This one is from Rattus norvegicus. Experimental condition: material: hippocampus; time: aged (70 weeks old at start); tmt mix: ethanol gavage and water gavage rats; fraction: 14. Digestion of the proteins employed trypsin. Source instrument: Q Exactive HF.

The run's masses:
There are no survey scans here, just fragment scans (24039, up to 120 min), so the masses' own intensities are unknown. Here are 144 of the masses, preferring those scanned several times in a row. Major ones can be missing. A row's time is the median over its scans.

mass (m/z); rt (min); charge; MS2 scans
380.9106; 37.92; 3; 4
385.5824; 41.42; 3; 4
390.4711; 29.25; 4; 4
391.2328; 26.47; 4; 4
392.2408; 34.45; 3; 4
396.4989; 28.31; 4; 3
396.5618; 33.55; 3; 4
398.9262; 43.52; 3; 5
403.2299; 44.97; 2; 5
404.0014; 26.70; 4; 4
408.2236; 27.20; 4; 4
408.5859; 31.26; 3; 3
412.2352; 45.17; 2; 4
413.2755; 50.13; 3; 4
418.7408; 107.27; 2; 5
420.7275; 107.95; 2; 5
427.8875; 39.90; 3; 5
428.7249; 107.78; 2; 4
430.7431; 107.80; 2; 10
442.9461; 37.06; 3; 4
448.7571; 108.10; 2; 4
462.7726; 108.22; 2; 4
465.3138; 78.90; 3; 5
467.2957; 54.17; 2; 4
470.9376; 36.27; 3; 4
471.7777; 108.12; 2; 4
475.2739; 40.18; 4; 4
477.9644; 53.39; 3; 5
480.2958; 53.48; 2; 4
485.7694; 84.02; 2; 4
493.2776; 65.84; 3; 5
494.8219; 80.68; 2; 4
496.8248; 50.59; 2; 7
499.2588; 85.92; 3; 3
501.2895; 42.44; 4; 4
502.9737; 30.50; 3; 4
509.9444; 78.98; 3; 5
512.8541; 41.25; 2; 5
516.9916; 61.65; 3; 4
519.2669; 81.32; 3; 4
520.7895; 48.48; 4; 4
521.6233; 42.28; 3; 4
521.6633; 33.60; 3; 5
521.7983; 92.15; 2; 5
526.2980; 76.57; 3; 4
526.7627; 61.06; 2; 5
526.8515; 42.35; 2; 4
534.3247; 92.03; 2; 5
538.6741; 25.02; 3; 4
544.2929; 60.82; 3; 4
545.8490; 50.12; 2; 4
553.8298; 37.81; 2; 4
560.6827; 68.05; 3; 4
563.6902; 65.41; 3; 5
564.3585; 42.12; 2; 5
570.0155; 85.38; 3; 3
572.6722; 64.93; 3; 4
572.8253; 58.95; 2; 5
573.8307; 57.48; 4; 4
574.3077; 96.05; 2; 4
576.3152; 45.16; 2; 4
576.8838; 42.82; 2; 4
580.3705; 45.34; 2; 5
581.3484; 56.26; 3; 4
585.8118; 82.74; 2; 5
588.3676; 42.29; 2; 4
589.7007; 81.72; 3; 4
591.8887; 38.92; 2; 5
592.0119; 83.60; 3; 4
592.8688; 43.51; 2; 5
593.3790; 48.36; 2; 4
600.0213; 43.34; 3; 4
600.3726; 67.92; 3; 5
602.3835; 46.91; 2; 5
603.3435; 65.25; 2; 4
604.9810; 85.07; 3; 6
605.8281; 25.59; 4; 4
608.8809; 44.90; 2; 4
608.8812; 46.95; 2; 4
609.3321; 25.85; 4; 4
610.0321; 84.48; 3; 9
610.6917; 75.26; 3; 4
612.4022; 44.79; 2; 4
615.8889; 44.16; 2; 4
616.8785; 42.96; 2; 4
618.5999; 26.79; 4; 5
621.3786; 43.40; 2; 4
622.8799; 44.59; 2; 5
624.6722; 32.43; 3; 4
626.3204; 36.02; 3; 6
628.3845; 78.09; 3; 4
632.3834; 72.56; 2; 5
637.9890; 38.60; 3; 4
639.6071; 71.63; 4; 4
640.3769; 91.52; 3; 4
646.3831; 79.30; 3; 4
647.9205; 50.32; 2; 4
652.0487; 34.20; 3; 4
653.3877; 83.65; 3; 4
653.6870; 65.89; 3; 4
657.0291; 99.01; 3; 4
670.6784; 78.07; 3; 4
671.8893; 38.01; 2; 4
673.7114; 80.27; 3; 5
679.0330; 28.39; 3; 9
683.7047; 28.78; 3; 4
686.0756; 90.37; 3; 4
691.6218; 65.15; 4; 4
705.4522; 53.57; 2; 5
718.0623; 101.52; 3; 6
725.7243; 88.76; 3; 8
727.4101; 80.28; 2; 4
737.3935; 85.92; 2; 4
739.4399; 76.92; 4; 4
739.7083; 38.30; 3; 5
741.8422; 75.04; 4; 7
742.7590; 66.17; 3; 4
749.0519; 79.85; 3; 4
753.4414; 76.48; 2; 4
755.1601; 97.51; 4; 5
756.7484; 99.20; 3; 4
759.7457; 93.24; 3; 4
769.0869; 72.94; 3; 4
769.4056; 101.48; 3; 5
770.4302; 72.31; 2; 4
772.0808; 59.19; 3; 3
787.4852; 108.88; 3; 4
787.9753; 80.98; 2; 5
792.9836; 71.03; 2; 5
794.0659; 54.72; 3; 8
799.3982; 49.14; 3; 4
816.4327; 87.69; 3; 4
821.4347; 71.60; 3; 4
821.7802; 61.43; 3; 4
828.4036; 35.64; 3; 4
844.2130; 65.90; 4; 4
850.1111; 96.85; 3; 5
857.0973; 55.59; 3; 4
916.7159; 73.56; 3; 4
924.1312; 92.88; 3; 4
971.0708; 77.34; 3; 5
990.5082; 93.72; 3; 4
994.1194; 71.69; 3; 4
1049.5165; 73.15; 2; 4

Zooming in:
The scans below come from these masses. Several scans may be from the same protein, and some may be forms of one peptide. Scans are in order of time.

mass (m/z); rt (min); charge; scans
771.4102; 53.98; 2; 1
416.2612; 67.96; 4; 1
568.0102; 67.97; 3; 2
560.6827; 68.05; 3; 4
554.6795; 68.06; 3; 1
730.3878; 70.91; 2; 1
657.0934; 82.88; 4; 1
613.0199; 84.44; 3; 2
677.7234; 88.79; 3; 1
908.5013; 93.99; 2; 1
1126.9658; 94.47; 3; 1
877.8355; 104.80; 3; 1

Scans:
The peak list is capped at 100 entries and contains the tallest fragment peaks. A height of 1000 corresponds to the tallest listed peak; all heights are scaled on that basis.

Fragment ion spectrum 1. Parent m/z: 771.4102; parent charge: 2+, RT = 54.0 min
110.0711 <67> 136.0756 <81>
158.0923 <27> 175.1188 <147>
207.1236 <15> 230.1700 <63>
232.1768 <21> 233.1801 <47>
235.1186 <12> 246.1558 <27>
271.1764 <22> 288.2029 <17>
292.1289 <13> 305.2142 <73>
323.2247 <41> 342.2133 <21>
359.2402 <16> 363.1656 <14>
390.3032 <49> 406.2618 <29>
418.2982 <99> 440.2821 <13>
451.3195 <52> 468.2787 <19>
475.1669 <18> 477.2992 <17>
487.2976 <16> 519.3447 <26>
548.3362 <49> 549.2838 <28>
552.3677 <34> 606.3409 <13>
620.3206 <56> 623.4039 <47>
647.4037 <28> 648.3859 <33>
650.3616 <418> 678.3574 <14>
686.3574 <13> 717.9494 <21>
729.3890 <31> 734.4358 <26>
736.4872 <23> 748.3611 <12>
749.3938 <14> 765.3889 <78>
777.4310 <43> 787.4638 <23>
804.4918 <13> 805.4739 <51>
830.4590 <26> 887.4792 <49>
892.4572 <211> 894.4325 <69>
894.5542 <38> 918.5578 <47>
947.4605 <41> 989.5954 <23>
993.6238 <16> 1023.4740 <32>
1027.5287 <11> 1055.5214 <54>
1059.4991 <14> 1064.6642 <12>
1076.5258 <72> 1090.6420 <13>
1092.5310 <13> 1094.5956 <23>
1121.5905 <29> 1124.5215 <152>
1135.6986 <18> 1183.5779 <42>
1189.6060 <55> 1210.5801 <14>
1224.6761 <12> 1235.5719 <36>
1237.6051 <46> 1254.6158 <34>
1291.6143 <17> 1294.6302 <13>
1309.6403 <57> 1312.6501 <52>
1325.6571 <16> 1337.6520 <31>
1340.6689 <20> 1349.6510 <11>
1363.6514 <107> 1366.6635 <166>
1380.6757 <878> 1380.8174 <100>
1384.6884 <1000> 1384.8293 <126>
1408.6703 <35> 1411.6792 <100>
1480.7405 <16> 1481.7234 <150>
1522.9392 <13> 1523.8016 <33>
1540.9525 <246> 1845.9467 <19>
Peaks accounted for: imm(Y) = 136.0756 | y1-NH3 = 158.0923 | y1 = 175.1188 | y2-NH3 = 271.1764 | y2 = 288.2029 | tag ion = 305.2142 | y3-NH3 = 342.2133 | y3 = 359.2402 | internal-YQA = 363.1656 | a1 = 390.3032 | b1 = 418.2982 | internal-TEED = 475.1669 | y4 = 487.2976 | b2 = 519.3447 | b3 = 648.3859 | y5 = 650.3616 | y6-NH3 = 748.3611 | y6 = 765.3889 | b4 = 777.4310 | b5 = 892.4572 | y7 = 894.4325 | y8 = 1023.4740 | a6 = 1027.5287 | b6 = 1055.5214 | y9 = 1124.5215 | b7 = 1183.5779 | b8 = 1254.6158
Interpretation: [TMTpro]-ITEEDYQALR, 99%

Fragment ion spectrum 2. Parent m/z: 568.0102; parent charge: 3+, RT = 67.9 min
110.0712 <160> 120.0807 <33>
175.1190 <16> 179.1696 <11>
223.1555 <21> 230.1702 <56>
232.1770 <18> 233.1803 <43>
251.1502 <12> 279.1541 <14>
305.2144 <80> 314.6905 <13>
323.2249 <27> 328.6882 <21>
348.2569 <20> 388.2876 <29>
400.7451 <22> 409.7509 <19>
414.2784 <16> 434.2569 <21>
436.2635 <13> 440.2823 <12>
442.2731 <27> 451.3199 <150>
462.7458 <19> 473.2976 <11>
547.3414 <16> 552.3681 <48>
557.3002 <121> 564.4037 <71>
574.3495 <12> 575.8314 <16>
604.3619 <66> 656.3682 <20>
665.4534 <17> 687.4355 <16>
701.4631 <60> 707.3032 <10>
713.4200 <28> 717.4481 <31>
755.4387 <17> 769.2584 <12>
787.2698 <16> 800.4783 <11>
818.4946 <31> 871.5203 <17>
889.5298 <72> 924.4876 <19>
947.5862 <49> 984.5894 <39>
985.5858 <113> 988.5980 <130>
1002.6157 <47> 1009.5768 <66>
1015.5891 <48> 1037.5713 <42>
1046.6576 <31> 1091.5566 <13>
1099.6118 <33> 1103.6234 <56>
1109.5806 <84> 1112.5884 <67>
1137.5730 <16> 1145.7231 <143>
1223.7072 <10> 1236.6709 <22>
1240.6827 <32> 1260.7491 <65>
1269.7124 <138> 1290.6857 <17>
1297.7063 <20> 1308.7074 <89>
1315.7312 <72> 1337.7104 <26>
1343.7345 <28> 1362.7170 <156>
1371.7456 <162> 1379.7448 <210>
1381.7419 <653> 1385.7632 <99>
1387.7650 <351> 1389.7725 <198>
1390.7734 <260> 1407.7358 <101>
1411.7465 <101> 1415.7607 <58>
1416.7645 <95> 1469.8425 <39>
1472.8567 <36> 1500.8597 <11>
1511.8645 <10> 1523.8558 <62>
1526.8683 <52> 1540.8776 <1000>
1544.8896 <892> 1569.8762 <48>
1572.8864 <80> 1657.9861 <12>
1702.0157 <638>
Peaks accounted for: none made
Interpretation: unidentified

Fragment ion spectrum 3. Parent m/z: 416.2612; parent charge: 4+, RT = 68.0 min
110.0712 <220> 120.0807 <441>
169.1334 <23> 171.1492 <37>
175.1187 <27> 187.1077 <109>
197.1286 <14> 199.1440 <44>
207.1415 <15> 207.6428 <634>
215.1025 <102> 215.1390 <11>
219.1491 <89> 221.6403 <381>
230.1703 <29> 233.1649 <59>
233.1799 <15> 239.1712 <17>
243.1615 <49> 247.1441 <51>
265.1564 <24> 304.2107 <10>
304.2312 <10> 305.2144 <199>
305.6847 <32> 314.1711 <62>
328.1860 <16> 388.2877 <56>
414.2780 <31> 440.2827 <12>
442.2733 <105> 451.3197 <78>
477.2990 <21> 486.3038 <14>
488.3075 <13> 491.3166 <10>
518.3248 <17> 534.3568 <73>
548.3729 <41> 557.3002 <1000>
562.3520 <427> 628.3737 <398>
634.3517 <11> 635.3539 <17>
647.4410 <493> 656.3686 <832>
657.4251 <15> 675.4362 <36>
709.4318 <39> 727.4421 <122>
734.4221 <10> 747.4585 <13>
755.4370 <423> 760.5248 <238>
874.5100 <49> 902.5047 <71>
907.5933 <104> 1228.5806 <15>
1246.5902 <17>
Peaks accounted for: imm(H) = 110.0712 | imm(F) = 120.0807 | internal-IT[Dehydrated]-CO = 169.1334 | internal-VV-CO = 171.1492 | internal-DV-CO = 187.1077 | internal-IT[Dehydrated] = 197.1286 | internal-VV = 199.1440 | internal-DV = 215.1025 | internal-VF-CO = 219.1491 | b1²⁺ = 221.6403 | internal-VF = 247.1441 | tag ion = 305.2144 | internal-DVV = 314.1711 | a1 = 414.2780 | b1 = 442.2733 | y1 = 451.3197 | y2 = 534.3568 | b2 = 557.3002 | a3 = 628.3737 | y3 = 647.4410 | b3 = 656.3686 | a4 = 727.4421 | b4 = 755.4370 | y4 = 760.5248 | a5 = 874.5100 | b5 = 902.5047 | y5 = 907.5933
Interpretation: [TMTpro]-HDVVFLIT[Dehydrated]K[TMTpro], 90%

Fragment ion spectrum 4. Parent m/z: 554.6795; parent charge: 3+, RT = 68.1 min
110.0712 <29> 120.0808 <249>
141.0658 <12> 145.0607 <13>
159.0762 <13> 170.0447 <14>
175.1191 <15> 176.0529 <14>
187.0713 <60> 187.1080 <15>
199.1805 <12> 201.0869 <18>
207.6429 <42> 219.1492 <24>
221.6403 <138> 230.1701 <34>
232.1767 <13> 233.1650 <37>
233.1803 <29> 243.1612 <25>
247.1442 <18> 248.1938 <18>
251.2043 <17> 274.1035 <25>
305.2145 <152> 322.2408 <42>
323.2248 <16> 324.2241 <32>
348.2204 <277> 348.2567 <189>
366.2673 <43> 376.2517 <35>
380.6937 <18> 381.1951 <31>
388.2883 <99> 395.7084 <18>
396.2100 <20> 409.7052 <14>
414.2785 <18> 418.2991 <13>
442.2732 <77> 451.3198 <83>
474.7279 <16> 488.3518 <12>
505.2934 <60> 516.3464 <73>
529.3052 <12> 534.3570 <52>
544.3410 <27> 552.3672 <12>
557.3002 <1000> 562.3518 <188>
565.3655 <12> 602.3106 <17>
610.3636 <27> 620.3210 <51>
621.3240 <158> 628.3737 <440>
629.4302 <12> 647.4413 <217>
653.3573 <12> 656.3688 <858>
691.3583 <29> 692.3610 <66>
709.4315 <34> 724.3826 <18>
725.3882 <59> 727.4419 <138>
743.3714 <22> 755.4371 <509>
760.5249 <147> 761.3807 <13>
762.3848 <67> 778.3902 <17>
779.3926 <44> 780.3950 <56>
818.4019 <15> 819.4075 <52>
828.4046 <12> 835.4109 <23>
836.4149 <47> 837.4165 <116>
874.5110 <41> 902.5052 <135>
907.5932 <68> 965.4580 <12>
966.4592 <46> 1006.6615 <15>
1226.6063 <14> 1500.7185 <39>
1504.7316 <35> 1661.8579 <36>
The same neutral mass as scan 3, at another charge and at about the same time. The peaks in common include scan 3's b3, b4, b5, y1, y2, y3, y4 and y5.
Peaks accounted for: imm(H) = 110.0712 | imm(F) = 120.0808 | internal-VF-CO = 219.1492 | b1²⁺ = 221.6403 | internal-VF = 247.1442 | tag ion = 305.2145 | y3²⁺ = 324.2241 | a1 = 414.2785 | b1 = 442.2732 | y1 = 451.3198 | y2-H2O = 516.3464 | a2 = 529.3052 | y2 = 534.3570 | b2 = 557.3002 | a3 = 628.3737 | y3-H2O = 629.4302 | y3 = 647.4413 | b3 = 656.3688 | a4 = 727.4419 | b4 = 755.4371 | y4 = 760.5249 | a5 = 874.5110 | b5 = 902.5052 | y5 = 907.5932 | y6 = 1006.6615
Interpretation: [TMTpro]-HDVVFLIT[Dehydrated]K[TMTpro], 90%

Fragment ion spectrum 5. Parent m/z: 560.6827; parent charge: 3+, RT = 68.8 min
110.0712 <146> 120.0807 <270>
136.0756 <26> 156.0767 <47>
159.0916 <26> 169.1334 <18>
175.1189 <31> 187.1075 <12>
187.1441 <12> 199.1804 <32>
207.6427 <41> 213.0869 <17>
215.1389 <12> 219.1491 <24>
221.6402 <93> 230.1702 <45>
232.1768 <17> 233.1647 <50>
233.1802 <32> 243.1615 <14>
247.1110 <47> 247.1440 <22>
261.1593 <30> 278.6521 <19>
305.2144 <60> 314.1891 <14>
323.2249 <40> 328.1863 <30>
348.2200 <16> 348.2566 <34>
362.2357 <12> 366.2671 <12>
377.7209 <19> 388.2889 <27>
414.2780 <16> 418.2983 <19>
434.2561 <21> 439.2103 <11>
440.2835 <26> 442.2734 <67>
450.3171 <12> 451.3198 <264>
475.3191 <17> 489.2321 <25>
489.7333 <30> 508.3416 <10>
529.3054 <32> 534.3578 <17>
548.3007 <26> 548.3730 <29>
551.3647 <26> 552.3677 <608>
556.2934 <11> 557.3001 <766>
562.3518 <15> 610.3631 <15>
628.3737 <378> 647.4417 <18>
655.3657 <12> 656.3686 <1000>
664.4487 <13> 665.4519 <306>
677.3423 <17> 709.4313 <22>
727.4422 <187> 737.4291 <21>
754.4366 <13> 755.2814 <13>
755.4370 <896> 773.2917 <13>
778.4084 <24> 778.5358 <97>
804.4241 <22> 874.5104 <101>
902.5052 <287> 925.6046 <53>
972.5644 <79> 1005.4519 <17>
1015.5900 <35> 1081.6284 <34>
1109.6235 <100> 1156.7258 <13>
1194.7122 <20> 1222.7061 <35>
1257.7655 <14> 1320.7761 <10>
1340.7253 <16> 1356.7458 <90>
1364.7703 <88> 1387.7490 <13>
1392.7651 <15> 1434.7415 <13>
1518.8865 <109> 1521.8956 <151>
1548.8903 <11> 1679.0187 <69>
Against scan 4, the neutral mass is about 18.01 Da heavier. The peaks in common include that scan's b1, b1²⁺, b2, b3, b4, b5 and y1. Moved by the same mass: scan 4's y2 to 552.3677, y3 to 665.4519, y4 to 778.5358, y5 to 925.6046.
Peaks accounted for: imm(H) = 110.0712 | imm(F) = 120.0807 | internal-IT-CO = 187.1441 | internal-IT = 215.1389 | internal-VF-CO = 219.1491 | b1²⁺ = 221.6402 | internal-FL-CO = 233.1647 | internal-VF = 247.1440 | internal-FL = 261.1593 | tag ion = 305.2144 | a1 = 414.2780 | b1 = 442.2734 | y1 = 451.3198 | a2 = 529.3054 | y2-H2O = 534.3578 | y2 = 552.3677 | b2 = 557.3001 | a3 = 628.3737 | y3-H2O = 647.4417 | b3 = 656.3686 | y3 = 665.4519 | a4 = 727.4422 | b4-H2O = 737.4291 | b4 = 755.4370 | y4 = 778.5358 | a5 = 874.5104 | b5 = 902.5052 | y5 = 925.6046 | b6 = 1015.5900
Interpretation: [TMTpro]-HDVVFLITK[TMTpro], 99%

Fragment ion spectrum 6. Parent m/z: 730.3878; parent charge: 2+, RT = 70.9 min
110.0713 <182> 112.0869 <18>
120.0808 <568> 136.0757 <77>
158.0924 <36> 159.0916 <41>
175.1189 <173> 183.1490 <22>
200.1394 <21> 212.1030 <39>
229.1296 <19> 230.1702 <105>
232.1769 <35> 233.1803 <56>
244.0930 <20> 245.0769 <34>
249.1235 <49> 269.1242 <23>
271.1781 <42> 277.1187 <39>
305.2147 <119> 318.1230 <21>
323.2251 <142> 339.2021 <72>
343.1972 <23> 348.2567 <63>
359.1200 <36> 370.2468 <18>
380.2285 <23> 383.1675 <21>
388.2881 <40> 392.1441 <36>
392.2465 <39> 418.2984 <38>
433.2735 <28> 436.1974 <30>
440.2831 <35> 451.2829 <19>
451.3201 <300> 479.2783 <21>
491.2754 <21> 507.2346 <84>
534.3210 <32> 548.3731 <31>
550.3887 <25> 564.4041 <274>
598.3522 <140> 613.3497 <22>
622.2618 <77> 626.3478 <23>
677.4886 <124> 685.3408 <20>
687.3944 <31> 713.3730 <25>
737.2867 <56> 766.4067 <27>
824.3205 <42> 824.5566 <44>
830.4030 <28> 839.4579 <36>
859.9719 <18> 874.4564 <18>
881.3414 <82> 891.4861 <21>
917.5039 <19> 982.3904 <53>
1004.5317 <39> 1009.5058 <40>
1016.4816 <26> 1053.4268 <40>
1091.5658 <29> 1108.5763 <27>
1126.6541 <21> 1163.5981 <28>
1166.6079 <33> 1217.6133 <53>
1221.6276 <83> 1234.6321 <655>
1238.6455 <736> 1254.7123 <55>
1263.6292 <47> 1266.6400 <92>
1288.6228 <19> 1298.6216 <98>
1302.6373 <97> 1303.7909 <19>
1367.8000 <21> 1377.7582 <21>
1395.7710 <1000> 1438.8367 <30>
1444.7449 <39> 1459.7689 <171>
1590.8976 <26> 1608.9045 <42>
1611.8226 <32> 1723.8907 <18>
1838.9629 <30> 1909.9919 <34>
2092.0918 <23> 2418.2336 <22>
Peaks accounted for: imm(R-NH3) = 112.0869 | imm(F) = 120.0808 | y1-NH3 = 158.0924 | imm(W) = 159.0916 | y1 = 175.1189 | y2-NH3 = 271.1781 | tag ion = 305.2147 | y3-NH3 = 370.2468 | b1 = 392.2465 | a2 = 451.2829 | b2 = 479.2783 | a3 = 598.3522 | y5-NH3 = 613.3497 | b3 = 626.3478 | y6 = 687.3944 | b5-CH4SO = 766.4067 | b5 = 830.4030 | y8-CH4SO = 917.5039 | y9-CH4SO = 1004.5317 | b7-CH4SO = 1009.5058 | b6 = 1016.4816 | b8-CH4SO = 1108.5763 | precursor = 1459.7689
Interpretation: [TMTpro]-SSFM[Oxidation]GWGVLR, 99%

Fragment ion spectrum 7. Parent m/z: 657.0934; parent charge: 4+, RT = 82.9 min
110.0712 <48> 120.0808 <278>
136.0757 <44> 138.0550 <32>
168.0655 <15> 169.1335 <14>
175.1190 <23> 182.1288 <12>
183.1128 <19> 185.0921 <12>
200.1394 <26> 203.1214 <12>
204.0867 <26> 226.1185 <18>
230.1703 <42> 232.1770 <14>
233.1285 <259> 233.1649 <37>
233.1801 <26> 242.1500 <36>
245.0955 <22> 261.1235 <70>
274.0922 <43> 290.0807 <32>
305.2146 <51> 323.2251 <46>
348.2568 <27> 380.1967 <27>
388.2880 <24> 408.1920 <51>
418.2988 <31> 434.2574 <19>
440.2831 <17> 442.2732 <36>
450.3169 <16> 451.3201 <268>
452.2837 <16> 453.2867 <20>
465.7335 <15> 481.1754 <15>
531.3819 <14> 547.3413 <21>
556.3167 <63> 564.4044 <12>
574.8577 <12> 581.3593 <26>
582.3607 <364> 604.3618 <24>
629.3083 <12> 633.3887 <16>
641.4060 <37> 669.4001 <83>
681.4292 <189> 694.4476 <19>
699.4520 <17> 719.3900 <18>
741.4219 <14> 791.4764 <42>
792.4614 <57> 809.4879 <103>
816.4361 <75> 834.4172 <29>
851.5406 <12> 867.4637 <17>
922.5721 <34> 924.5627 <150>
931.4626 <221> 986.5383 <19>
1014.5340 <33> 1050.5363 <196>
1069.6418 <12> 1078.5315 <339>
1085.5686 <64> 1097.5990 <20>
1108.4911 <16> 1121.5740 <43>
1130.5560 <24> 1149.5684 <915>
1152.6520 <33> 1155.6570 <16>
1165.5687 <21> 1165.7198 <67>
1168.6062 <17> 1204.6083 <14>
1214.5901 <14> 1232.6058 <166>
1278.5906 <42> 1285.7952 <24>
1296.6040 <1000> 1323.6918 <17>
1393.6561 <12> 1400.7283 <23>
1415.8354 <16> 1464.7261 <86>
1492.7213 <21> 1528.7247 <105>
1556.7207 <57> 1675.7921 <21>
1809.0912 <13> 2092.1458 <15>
Peaks accounted for: imm(H) = 110.0712 | imm(F) = 120.0808 | imm(Y) = 136.0757 | internal-PY-CO = 233.1285 | internal-IQ = 242.1500 | internal-M[Oxidation]P = 245.0955 | internal-PY = 261.1235 | tag ion = 305.2146 | internal-PYF = 408.1920 | b1 = 442.2732 | y1 = 451.3201 | internal-M[Oxidation]DFA = 481.1754 | b2 = 556.3167 | y2 = 582.3607 | a3 = 641.4060 | b3 = 669.4001 | y3 = 681.4292 | y4-H2O = 791.4764 | y4-NH3 = 792.4614 | y4 = 809.4879 | b4 = 816.4361 | b5-CH4SO = 867.4637 | y5 = 922.5721 | b5 = 931.4626 | b6-CH4SO = 1014.5340 | a6 = 1050.5363 | y6 = 1069.6418 | b6 = 1078.5315 | b7-CH4SO = 1085.5686 | a7 = 1121.5740 | b7 = 1149.5684 | b8-CH4SO = 1232.6058 | b8-H2O = 1278.5906 | b8 = 1296.6040 | b9 = 1393.6561 | b10-CH4SO = 1492.7213 | a10 = 1528.7247 | b10 = 1556.7207
Interpretation: [TMTpro]-HNIM[Oxidation]DFAM[Oxidation]PYFIQVMK[TMTpro], 99%

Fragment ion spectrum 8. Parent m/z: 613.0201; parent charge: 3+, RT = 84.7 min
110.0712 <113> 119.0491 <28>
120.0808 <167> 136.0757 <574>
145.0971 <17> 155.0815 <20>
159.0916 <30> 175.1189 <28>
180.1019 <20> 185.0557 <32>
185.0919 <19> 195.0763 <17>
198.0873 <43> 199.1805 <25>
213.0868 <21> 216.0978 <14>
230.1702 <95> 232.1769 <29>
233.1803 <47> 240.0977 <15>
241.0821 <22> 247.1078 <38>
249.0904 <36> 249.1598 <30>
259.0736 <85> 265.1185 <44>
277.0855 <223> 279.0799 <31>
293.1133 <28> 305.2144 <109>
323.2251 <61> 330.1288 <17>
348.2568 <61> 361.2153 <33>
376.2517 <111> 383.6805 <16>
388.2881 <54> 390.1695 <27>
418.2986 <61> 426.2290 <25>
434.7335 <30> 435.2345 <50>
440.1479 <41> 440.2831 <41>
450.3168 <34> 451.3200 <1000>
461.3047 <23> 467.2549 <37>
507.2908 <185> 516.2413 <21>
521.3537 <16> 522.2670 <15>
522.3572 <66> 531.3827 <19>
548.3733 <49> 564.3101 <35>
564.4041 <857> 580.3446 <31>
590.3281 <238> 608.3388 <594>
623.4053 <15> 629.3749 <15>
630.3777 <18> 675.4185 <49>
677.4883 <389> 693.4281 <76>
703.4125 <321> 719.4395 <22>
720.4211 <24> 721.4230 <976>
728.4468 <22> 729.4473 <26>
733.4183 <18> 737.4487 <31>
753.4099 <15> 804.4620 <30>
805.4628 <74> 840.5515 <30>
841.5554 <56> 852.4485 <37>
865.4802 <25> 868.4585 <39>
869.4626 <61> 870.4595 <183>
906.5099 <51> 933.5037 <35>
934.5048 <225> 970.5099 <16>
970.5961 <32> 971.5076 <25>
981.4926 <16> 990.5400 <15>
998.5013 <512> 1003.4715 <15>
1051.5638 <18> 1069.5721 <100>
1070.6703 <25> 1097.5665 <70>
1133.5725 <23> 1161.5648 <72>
Peaks accounted for: imm(Y) = 136.0757 | internal-M[Oxidation]E-CO = 249.0904 | internal-M[Oxidation]E-H2O = 259.0736 | internal-EY-CO = 265.1185 | internal-M[Oxidation]E = 277.0855 | internal-EY = 293.1133 | tag ion = 305.2144 | a1 = 348.2568 | b1 = 376.2517 | internal-LM[Oxidation]E = 390.1695 | internal-M[Oxidation]EY = 440.1479 | y1 = 451.3200 | b2 = 507.2908 | y2 = 564.4041 | a3 = 580.3446 | b3-H2O = 590.3281 | b3 = 608.3388 | y3 = 677.4883 | a4 = 693.4281 | b4-H2O = 703.4125 | b4 = 721.4230 | b5-CH4SO = 804.4620 | y4 = 840.5515 | b5 = 868.4585 | b6-CH4SO = 933.5037
Interpretation: [TMTpro]-AMTLM[Oxidation]EYLIK[TMTpro], 99%

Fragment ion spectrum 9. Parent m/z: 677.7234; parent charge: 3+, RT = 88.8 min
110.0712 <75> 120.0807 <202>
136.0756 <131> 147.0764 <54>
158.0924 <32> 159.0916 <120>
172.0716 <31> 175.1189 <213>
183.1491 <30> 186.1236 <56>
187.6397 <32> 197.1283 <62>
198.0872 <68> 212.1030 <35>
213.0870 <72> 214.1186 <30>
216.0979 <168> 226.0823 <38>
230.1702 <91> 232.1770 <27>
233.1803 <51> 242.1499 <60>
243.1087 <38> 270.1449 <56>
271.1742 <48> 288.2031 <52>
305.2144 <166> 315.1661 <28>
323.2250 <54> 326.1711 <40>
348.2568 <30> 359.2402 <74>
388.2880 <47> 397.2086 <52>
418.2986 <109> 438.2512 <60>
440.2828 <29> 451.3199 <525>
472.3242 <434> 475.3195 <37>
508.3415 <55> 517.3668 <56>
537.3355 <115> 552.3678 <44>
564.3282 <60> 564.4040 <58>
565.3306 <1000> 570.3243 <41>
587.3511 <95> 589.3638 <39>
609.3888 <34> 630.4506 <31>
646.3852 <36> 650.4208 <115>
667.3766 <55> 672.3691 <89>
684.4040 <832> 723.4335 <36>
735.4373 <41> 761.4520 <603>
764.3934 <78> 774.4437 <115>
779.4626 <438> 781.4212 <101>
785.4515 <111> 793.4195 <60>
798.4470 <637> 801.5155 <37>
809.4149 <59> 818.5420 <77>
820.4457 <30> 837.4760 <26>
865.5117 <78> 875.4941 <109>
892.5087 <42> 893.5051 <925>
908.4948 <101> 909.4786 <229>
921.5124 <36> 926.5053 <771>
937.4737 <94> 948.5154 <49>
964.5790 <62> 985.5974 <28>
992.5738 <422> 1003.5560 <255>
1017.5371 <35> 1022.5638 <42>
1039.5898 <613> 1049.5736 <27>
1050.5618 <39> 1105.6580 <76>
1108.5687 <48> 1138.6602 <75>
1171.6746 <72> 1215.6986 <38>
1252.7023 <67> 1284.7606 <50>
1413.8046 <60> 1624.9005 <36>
Peaks accounted for: imm(Y) = 136.0756 | y1-NH3 = 158.0924 | y1 = 175.1189 | internal-NV-CO = 186.1236 | internal-TN-H2O = 198.0872 | internal-NP = 212.1030 | internal-PD = 213.0870 | internal-NV = 214.1186 | internal-TN = 216.0979 | internal-LQ = 242.1499 | internal-QN = 243.1087 | y2-NH3 = 271.1742 | y2 = 288.2031 | tag ion = 305.2144 | internal-TNV = 315.1661 | internal-PDL = 326.1711 | y3 = 359.2402 | internal-PDLA = 397.2086 | y4 = 472.3242 | a2 = 537.3355 | b2 = 565.3306 | y5-NH3 = 570.3243 | y5 = 587.3511 | a3 = 650.4208 | y6-NH3 = 667.3766 | y6 = 684.4040 | b4-H2O = 761.4520 | b4 = 779.4626 | y7-NH3 = 781.4212 | y7 = 798.4470 | a5 = 865.5117 | b5-H2O = 875.4941 | b5 = 893.5051 | y8-H2O = 908.4948 | y8-NH3 = 909.4786 | y8 = 926.5053 | a6 = 964.5790 | b6 = 992.5738 | y9-NH3 = 1022.5638 | y9 = 1039.5898 | b7 = 1105.6580 | y10 = 1138.6602 | b8-H2O = 1215.6986 | y11 = 1252.7023
Interpretation: [TMTpro]-PYITNVLQNPDLALR, 99%

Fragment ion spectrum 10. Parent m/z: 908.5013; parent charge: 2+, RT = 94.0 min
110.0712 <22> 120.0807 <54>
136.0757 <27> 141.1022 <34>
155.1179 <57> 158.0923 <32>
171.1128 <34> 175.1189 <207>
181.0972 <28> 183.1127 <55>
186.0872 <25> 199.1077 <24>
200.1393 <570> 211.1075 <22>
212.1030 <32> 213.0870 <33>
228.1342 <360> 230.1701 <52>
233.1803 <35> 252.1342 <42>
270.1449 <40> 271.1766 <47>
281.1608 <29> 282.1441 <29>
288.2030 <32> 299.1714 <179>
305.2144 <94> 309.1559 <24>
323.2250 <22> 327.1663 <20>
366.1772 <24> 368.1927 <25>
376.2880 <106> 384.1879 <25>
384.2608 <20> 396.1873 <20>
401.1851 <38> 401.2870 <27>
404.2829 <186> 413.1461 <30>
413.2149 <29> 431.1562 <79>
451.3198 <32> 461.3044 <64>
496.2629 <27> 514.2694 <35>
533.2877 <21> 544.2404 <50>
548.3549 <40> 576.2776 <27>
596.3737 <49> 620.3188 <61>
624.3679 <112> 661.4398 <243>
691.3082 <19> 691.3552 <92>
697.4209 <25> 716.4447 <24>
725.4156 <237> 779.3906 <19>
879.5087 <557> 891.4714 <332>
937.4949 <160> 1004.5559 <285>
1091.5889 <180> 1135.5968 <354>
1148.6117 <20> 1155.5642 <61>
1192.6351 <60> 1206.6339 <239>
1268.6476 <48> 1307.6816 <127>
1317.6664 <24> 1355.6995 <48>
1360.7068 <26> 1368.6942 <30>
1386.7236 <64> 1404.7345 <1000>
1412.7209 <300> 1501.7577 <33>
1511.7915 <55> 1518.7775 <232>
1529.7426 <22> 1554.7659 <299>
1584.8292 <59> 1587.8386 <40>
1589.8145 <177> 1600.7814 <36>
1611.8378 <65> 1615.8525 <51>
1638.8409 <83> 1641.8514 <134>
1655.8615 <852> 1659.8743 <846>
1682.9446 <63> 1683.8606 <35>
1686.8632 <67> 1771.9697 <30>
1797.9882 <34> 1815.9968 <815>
Peaks accounted for: imm(F) = 120.0807 | imm(Y) = 136.0757 | y1-NH3 = 158.0923 | y1 = 175.1189 | y2-NH3 = 271.1766 | y2 = 288.2030 | tag ion = 305.2144 | a1 = 376.2880 | y3-NH3 = 384.2608 | y3 = 401.2870 | b1 = 404.2829 | internal-PDW[Dioxidation] = 431.1562 | b2 = 461.3044 | internal-PDW[Dioxidation]I = 544.2404 | y4 = 548.3549 | a3 = 596.3737 | b3 = 624.3679 | y5 = 661.4398 | internal-PDW[Dioxidation]IF = 691.3082 | a4 = 697.4209 | b4 = 725.4156 | y6 = 879.5087 | b6 = 937.4949 | y8 = 1091.5889 | b7 = 1155.5642 | y9 = 1192.6351 | b8 = 1268.6476 | y10 = 1355.6995 | y11 = 1412.7209 | precursor = 1815.9968
Interpretation: [TMTpro]-VGYTPDW[Dioxidation]IFLLR, 90%

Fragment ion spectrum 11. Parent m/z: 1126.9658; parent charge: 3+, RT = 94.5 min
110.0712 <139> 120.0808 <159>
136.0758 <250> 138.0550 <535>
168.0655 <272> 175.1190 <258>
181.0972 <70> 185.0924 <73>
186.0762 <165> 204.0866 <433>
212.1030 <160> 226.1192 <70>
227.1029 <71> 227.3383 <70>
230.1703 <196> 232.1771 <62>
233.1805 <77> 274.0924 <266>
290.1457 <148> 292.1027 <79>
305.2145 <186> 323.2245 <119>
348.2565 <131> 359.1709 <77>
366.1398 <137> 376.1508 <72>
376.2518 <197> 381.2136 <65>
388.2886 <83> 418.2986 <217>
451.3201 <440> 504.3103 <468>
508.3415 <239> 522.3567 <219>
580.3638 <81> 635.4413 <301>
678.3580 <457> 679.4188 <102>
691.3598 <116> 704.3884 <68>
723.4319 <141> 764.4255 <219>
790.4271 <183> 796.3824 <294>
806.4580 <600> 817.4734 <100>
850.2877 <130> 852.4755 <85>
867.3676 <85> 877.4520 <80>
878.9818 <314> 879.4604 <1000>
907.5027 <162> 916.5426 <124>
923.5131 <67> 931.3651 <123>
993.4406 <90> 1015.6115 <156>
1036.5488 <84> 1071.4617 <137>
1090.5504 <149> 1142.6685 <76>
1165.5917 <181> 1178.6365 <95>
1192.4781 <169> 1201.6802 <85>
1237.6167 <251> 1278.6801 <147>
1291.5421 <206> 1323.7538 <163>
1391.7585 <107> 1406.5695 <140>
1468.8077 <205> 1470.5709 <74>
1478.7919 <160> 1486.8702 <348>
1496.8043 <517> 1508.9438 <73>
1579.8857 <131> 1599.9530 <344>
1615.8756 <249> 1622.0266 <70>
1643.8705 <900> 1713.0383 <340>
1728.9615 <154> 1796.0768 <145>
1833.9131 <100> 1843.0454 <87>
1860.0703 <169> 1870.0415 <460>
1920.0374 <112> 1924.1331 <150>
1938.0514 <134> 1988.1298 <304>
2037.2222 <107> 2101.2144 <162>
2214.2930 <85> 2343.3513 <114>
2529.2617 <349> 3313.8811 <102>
Peaks accounted for: imm(H) = 110.0712 | tag ion = 305.2145 | b1 = 418.2986 | y1 = 451.3201 | y2 = 580.3638 | b6²⁺ = 679.4188 | y17³⁺ = 790.4271 | y4 = 806.4580 | y5 = 907.5027 | y6 = 1036.5488 | y7 = 1165.5917 | y8 = 1278.6801 | y9 = 1391.7585 | b7 = 1486.8702 | b8 = 1599.9530 | b9 = 1713.0383 | b10-CH4SO = 1796.0768 | b10-NH3 = 1843.0454 | b10 = 1860.0703 | b11-CH4SO = 1924.1331 | b11 = 1988.1298 | b12-CH4SO = 2037.2222 | b12 = 2101.2144 | b13 = 2214.2930 | b14 = 2343.3513
Interpretation: [TMTpro]-IC[Carbamidomethyl]K[TMTpro]PLHELIM[Oxidation]QLLEETPEEK[TMTpro], 99%

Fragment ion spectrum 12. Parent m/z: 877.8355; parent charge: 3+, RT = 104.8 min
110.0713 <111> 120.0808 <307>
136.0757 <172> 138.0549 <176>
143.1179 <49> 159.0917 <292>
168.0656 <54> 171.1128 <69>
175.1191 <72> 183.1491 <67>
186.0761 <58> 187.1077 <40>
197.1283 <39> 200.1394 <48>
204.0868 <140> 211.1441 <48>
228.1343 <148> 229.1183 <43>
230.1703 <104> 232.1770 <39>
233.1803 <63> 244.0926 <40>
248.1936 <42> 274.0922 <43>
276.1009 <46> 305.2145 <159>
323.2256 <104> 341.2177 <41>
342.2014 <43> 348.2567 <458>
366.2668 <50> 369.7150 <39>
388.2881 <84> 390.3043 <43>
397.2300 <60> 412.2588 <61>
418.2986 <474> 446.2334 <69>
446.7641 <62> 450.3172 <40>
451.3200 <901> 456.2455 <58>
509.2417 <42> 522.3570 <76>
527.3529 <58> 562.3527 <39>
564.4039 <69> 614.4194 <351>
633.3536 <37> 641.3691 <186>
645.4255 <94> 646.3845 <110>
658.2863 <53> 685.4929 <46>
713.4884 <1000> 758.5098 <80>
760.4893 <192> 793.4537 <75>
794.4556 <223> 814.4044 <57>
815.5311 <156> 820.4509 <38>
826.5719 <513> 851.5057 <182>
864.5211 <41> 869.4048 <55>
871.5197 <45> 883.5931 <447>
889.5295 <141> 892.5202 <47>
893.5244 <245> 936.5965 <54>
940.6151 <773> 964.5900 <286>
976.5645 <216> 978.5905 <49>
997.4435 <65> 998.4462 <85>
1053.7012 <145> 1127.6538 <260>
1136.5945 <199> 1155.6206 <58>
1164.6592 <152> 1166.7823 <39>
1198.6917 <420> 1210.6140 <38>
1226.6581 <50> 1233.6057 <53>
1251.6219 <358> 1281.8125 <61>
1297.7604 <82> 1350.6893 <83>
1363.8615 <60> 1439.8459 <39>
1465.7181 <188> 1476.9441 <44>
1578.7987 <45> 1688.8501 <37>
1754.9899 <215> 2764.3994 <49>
Peaks accounted for: internal-IG-CO = 143.1179 | internal-IG = 171.1128 | internal-PV = 197.1283 | internal-IGG = 228.1343 | internal-LD = 229.1183 | tag ion = 305.2145 | internal-IGGL = 341.2177 | internal-LLD = 342.2014 | a1 = 390.3043 | b1 = 418.2986 | y1 = 451.3200 | y2 = 564.4039 | b3 = 614.4194 | a4 = 685.4929 | b4 = 713.4884 | y4 = 760.4893 | b5 = 826.5719 | y5-H2O = 871.5197 | b6 = 883.5931 | y5 = 889.5295 | b7 = 940.6151 | y6 = 976.5645 | b8 = 1053.7012 | y7 = 1136.5945 | b9 = 1166.7823 | y8-H2O = 1233.6057 | y8 = 1251.6219 | b10 = 1281.8125 | y9 = 1350.6893 | y10 = 1465.7181 | y11 = 1578.7987
Interpretation: [TMTpro]-LPVVIGGLLDVDC[Carbamidomethyl]SED[Dehydrated]VIK[TMTpro], 85%

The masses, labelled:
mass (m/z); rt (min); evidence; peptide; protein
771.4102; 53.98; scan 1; [TMTpro]-ITEEDYQALR; Cltc
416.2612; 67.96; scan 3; [TMTpro]-HDVVFLIT[Dehydrated]K[TMTpro]; Cltc
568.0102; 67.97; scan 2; unknown; -
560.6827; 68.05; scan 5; [TMTpro]-HDVVFLITK[TMTpro]; Cltc
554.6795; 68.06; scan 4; [TMTpro]-HDVVFLIT[Dehydrated]K[TMTpro]; Cltc
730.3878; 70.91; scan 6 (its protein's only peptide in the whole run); [TMTpro]-SSFM[Oxidation]GWGVLR; Mical1 (rests on one peptide)
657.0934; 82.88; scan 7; [TMTpro]-HNIM[Oxidation]DFAM[Oxidation]PYFIQVMK[TMTpro]; Cltc
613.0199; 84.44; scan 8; [TMTpro]-AMTLM[Oxidation]EYLIK[TMTpro]; Epn1
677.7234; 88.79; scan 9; [TMTpro]-PYITNVLQNPDLALR; Cltc
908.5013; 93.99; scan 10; [TMTpro]-VGYTPDW[Dioxidation]IFLLR; Cltc
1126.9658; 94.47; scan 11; [TMTpro]-IC[Carbamidomethyl]K[TMTpro]PLHELIM[Oxidation]QLLEETPEEK[TMTpro]; Pafah1b2
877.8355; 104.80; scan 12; [TMTpro]-LPVVIGGLLDVDC[Carbamidomethyl]SED[Dehydrated]VIK[TMTpro]; Cltc

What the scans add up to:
- Scans 1, 3, 4, 5, 7, 9, 10 and 12: 6 peptides of Clathrin heavy chain 1 (Cltc, P11442). These scans cover residues 270-278, 336-350, 508-519, 812-830, 1472-1481 and 1589-1604 of its 1675 residues.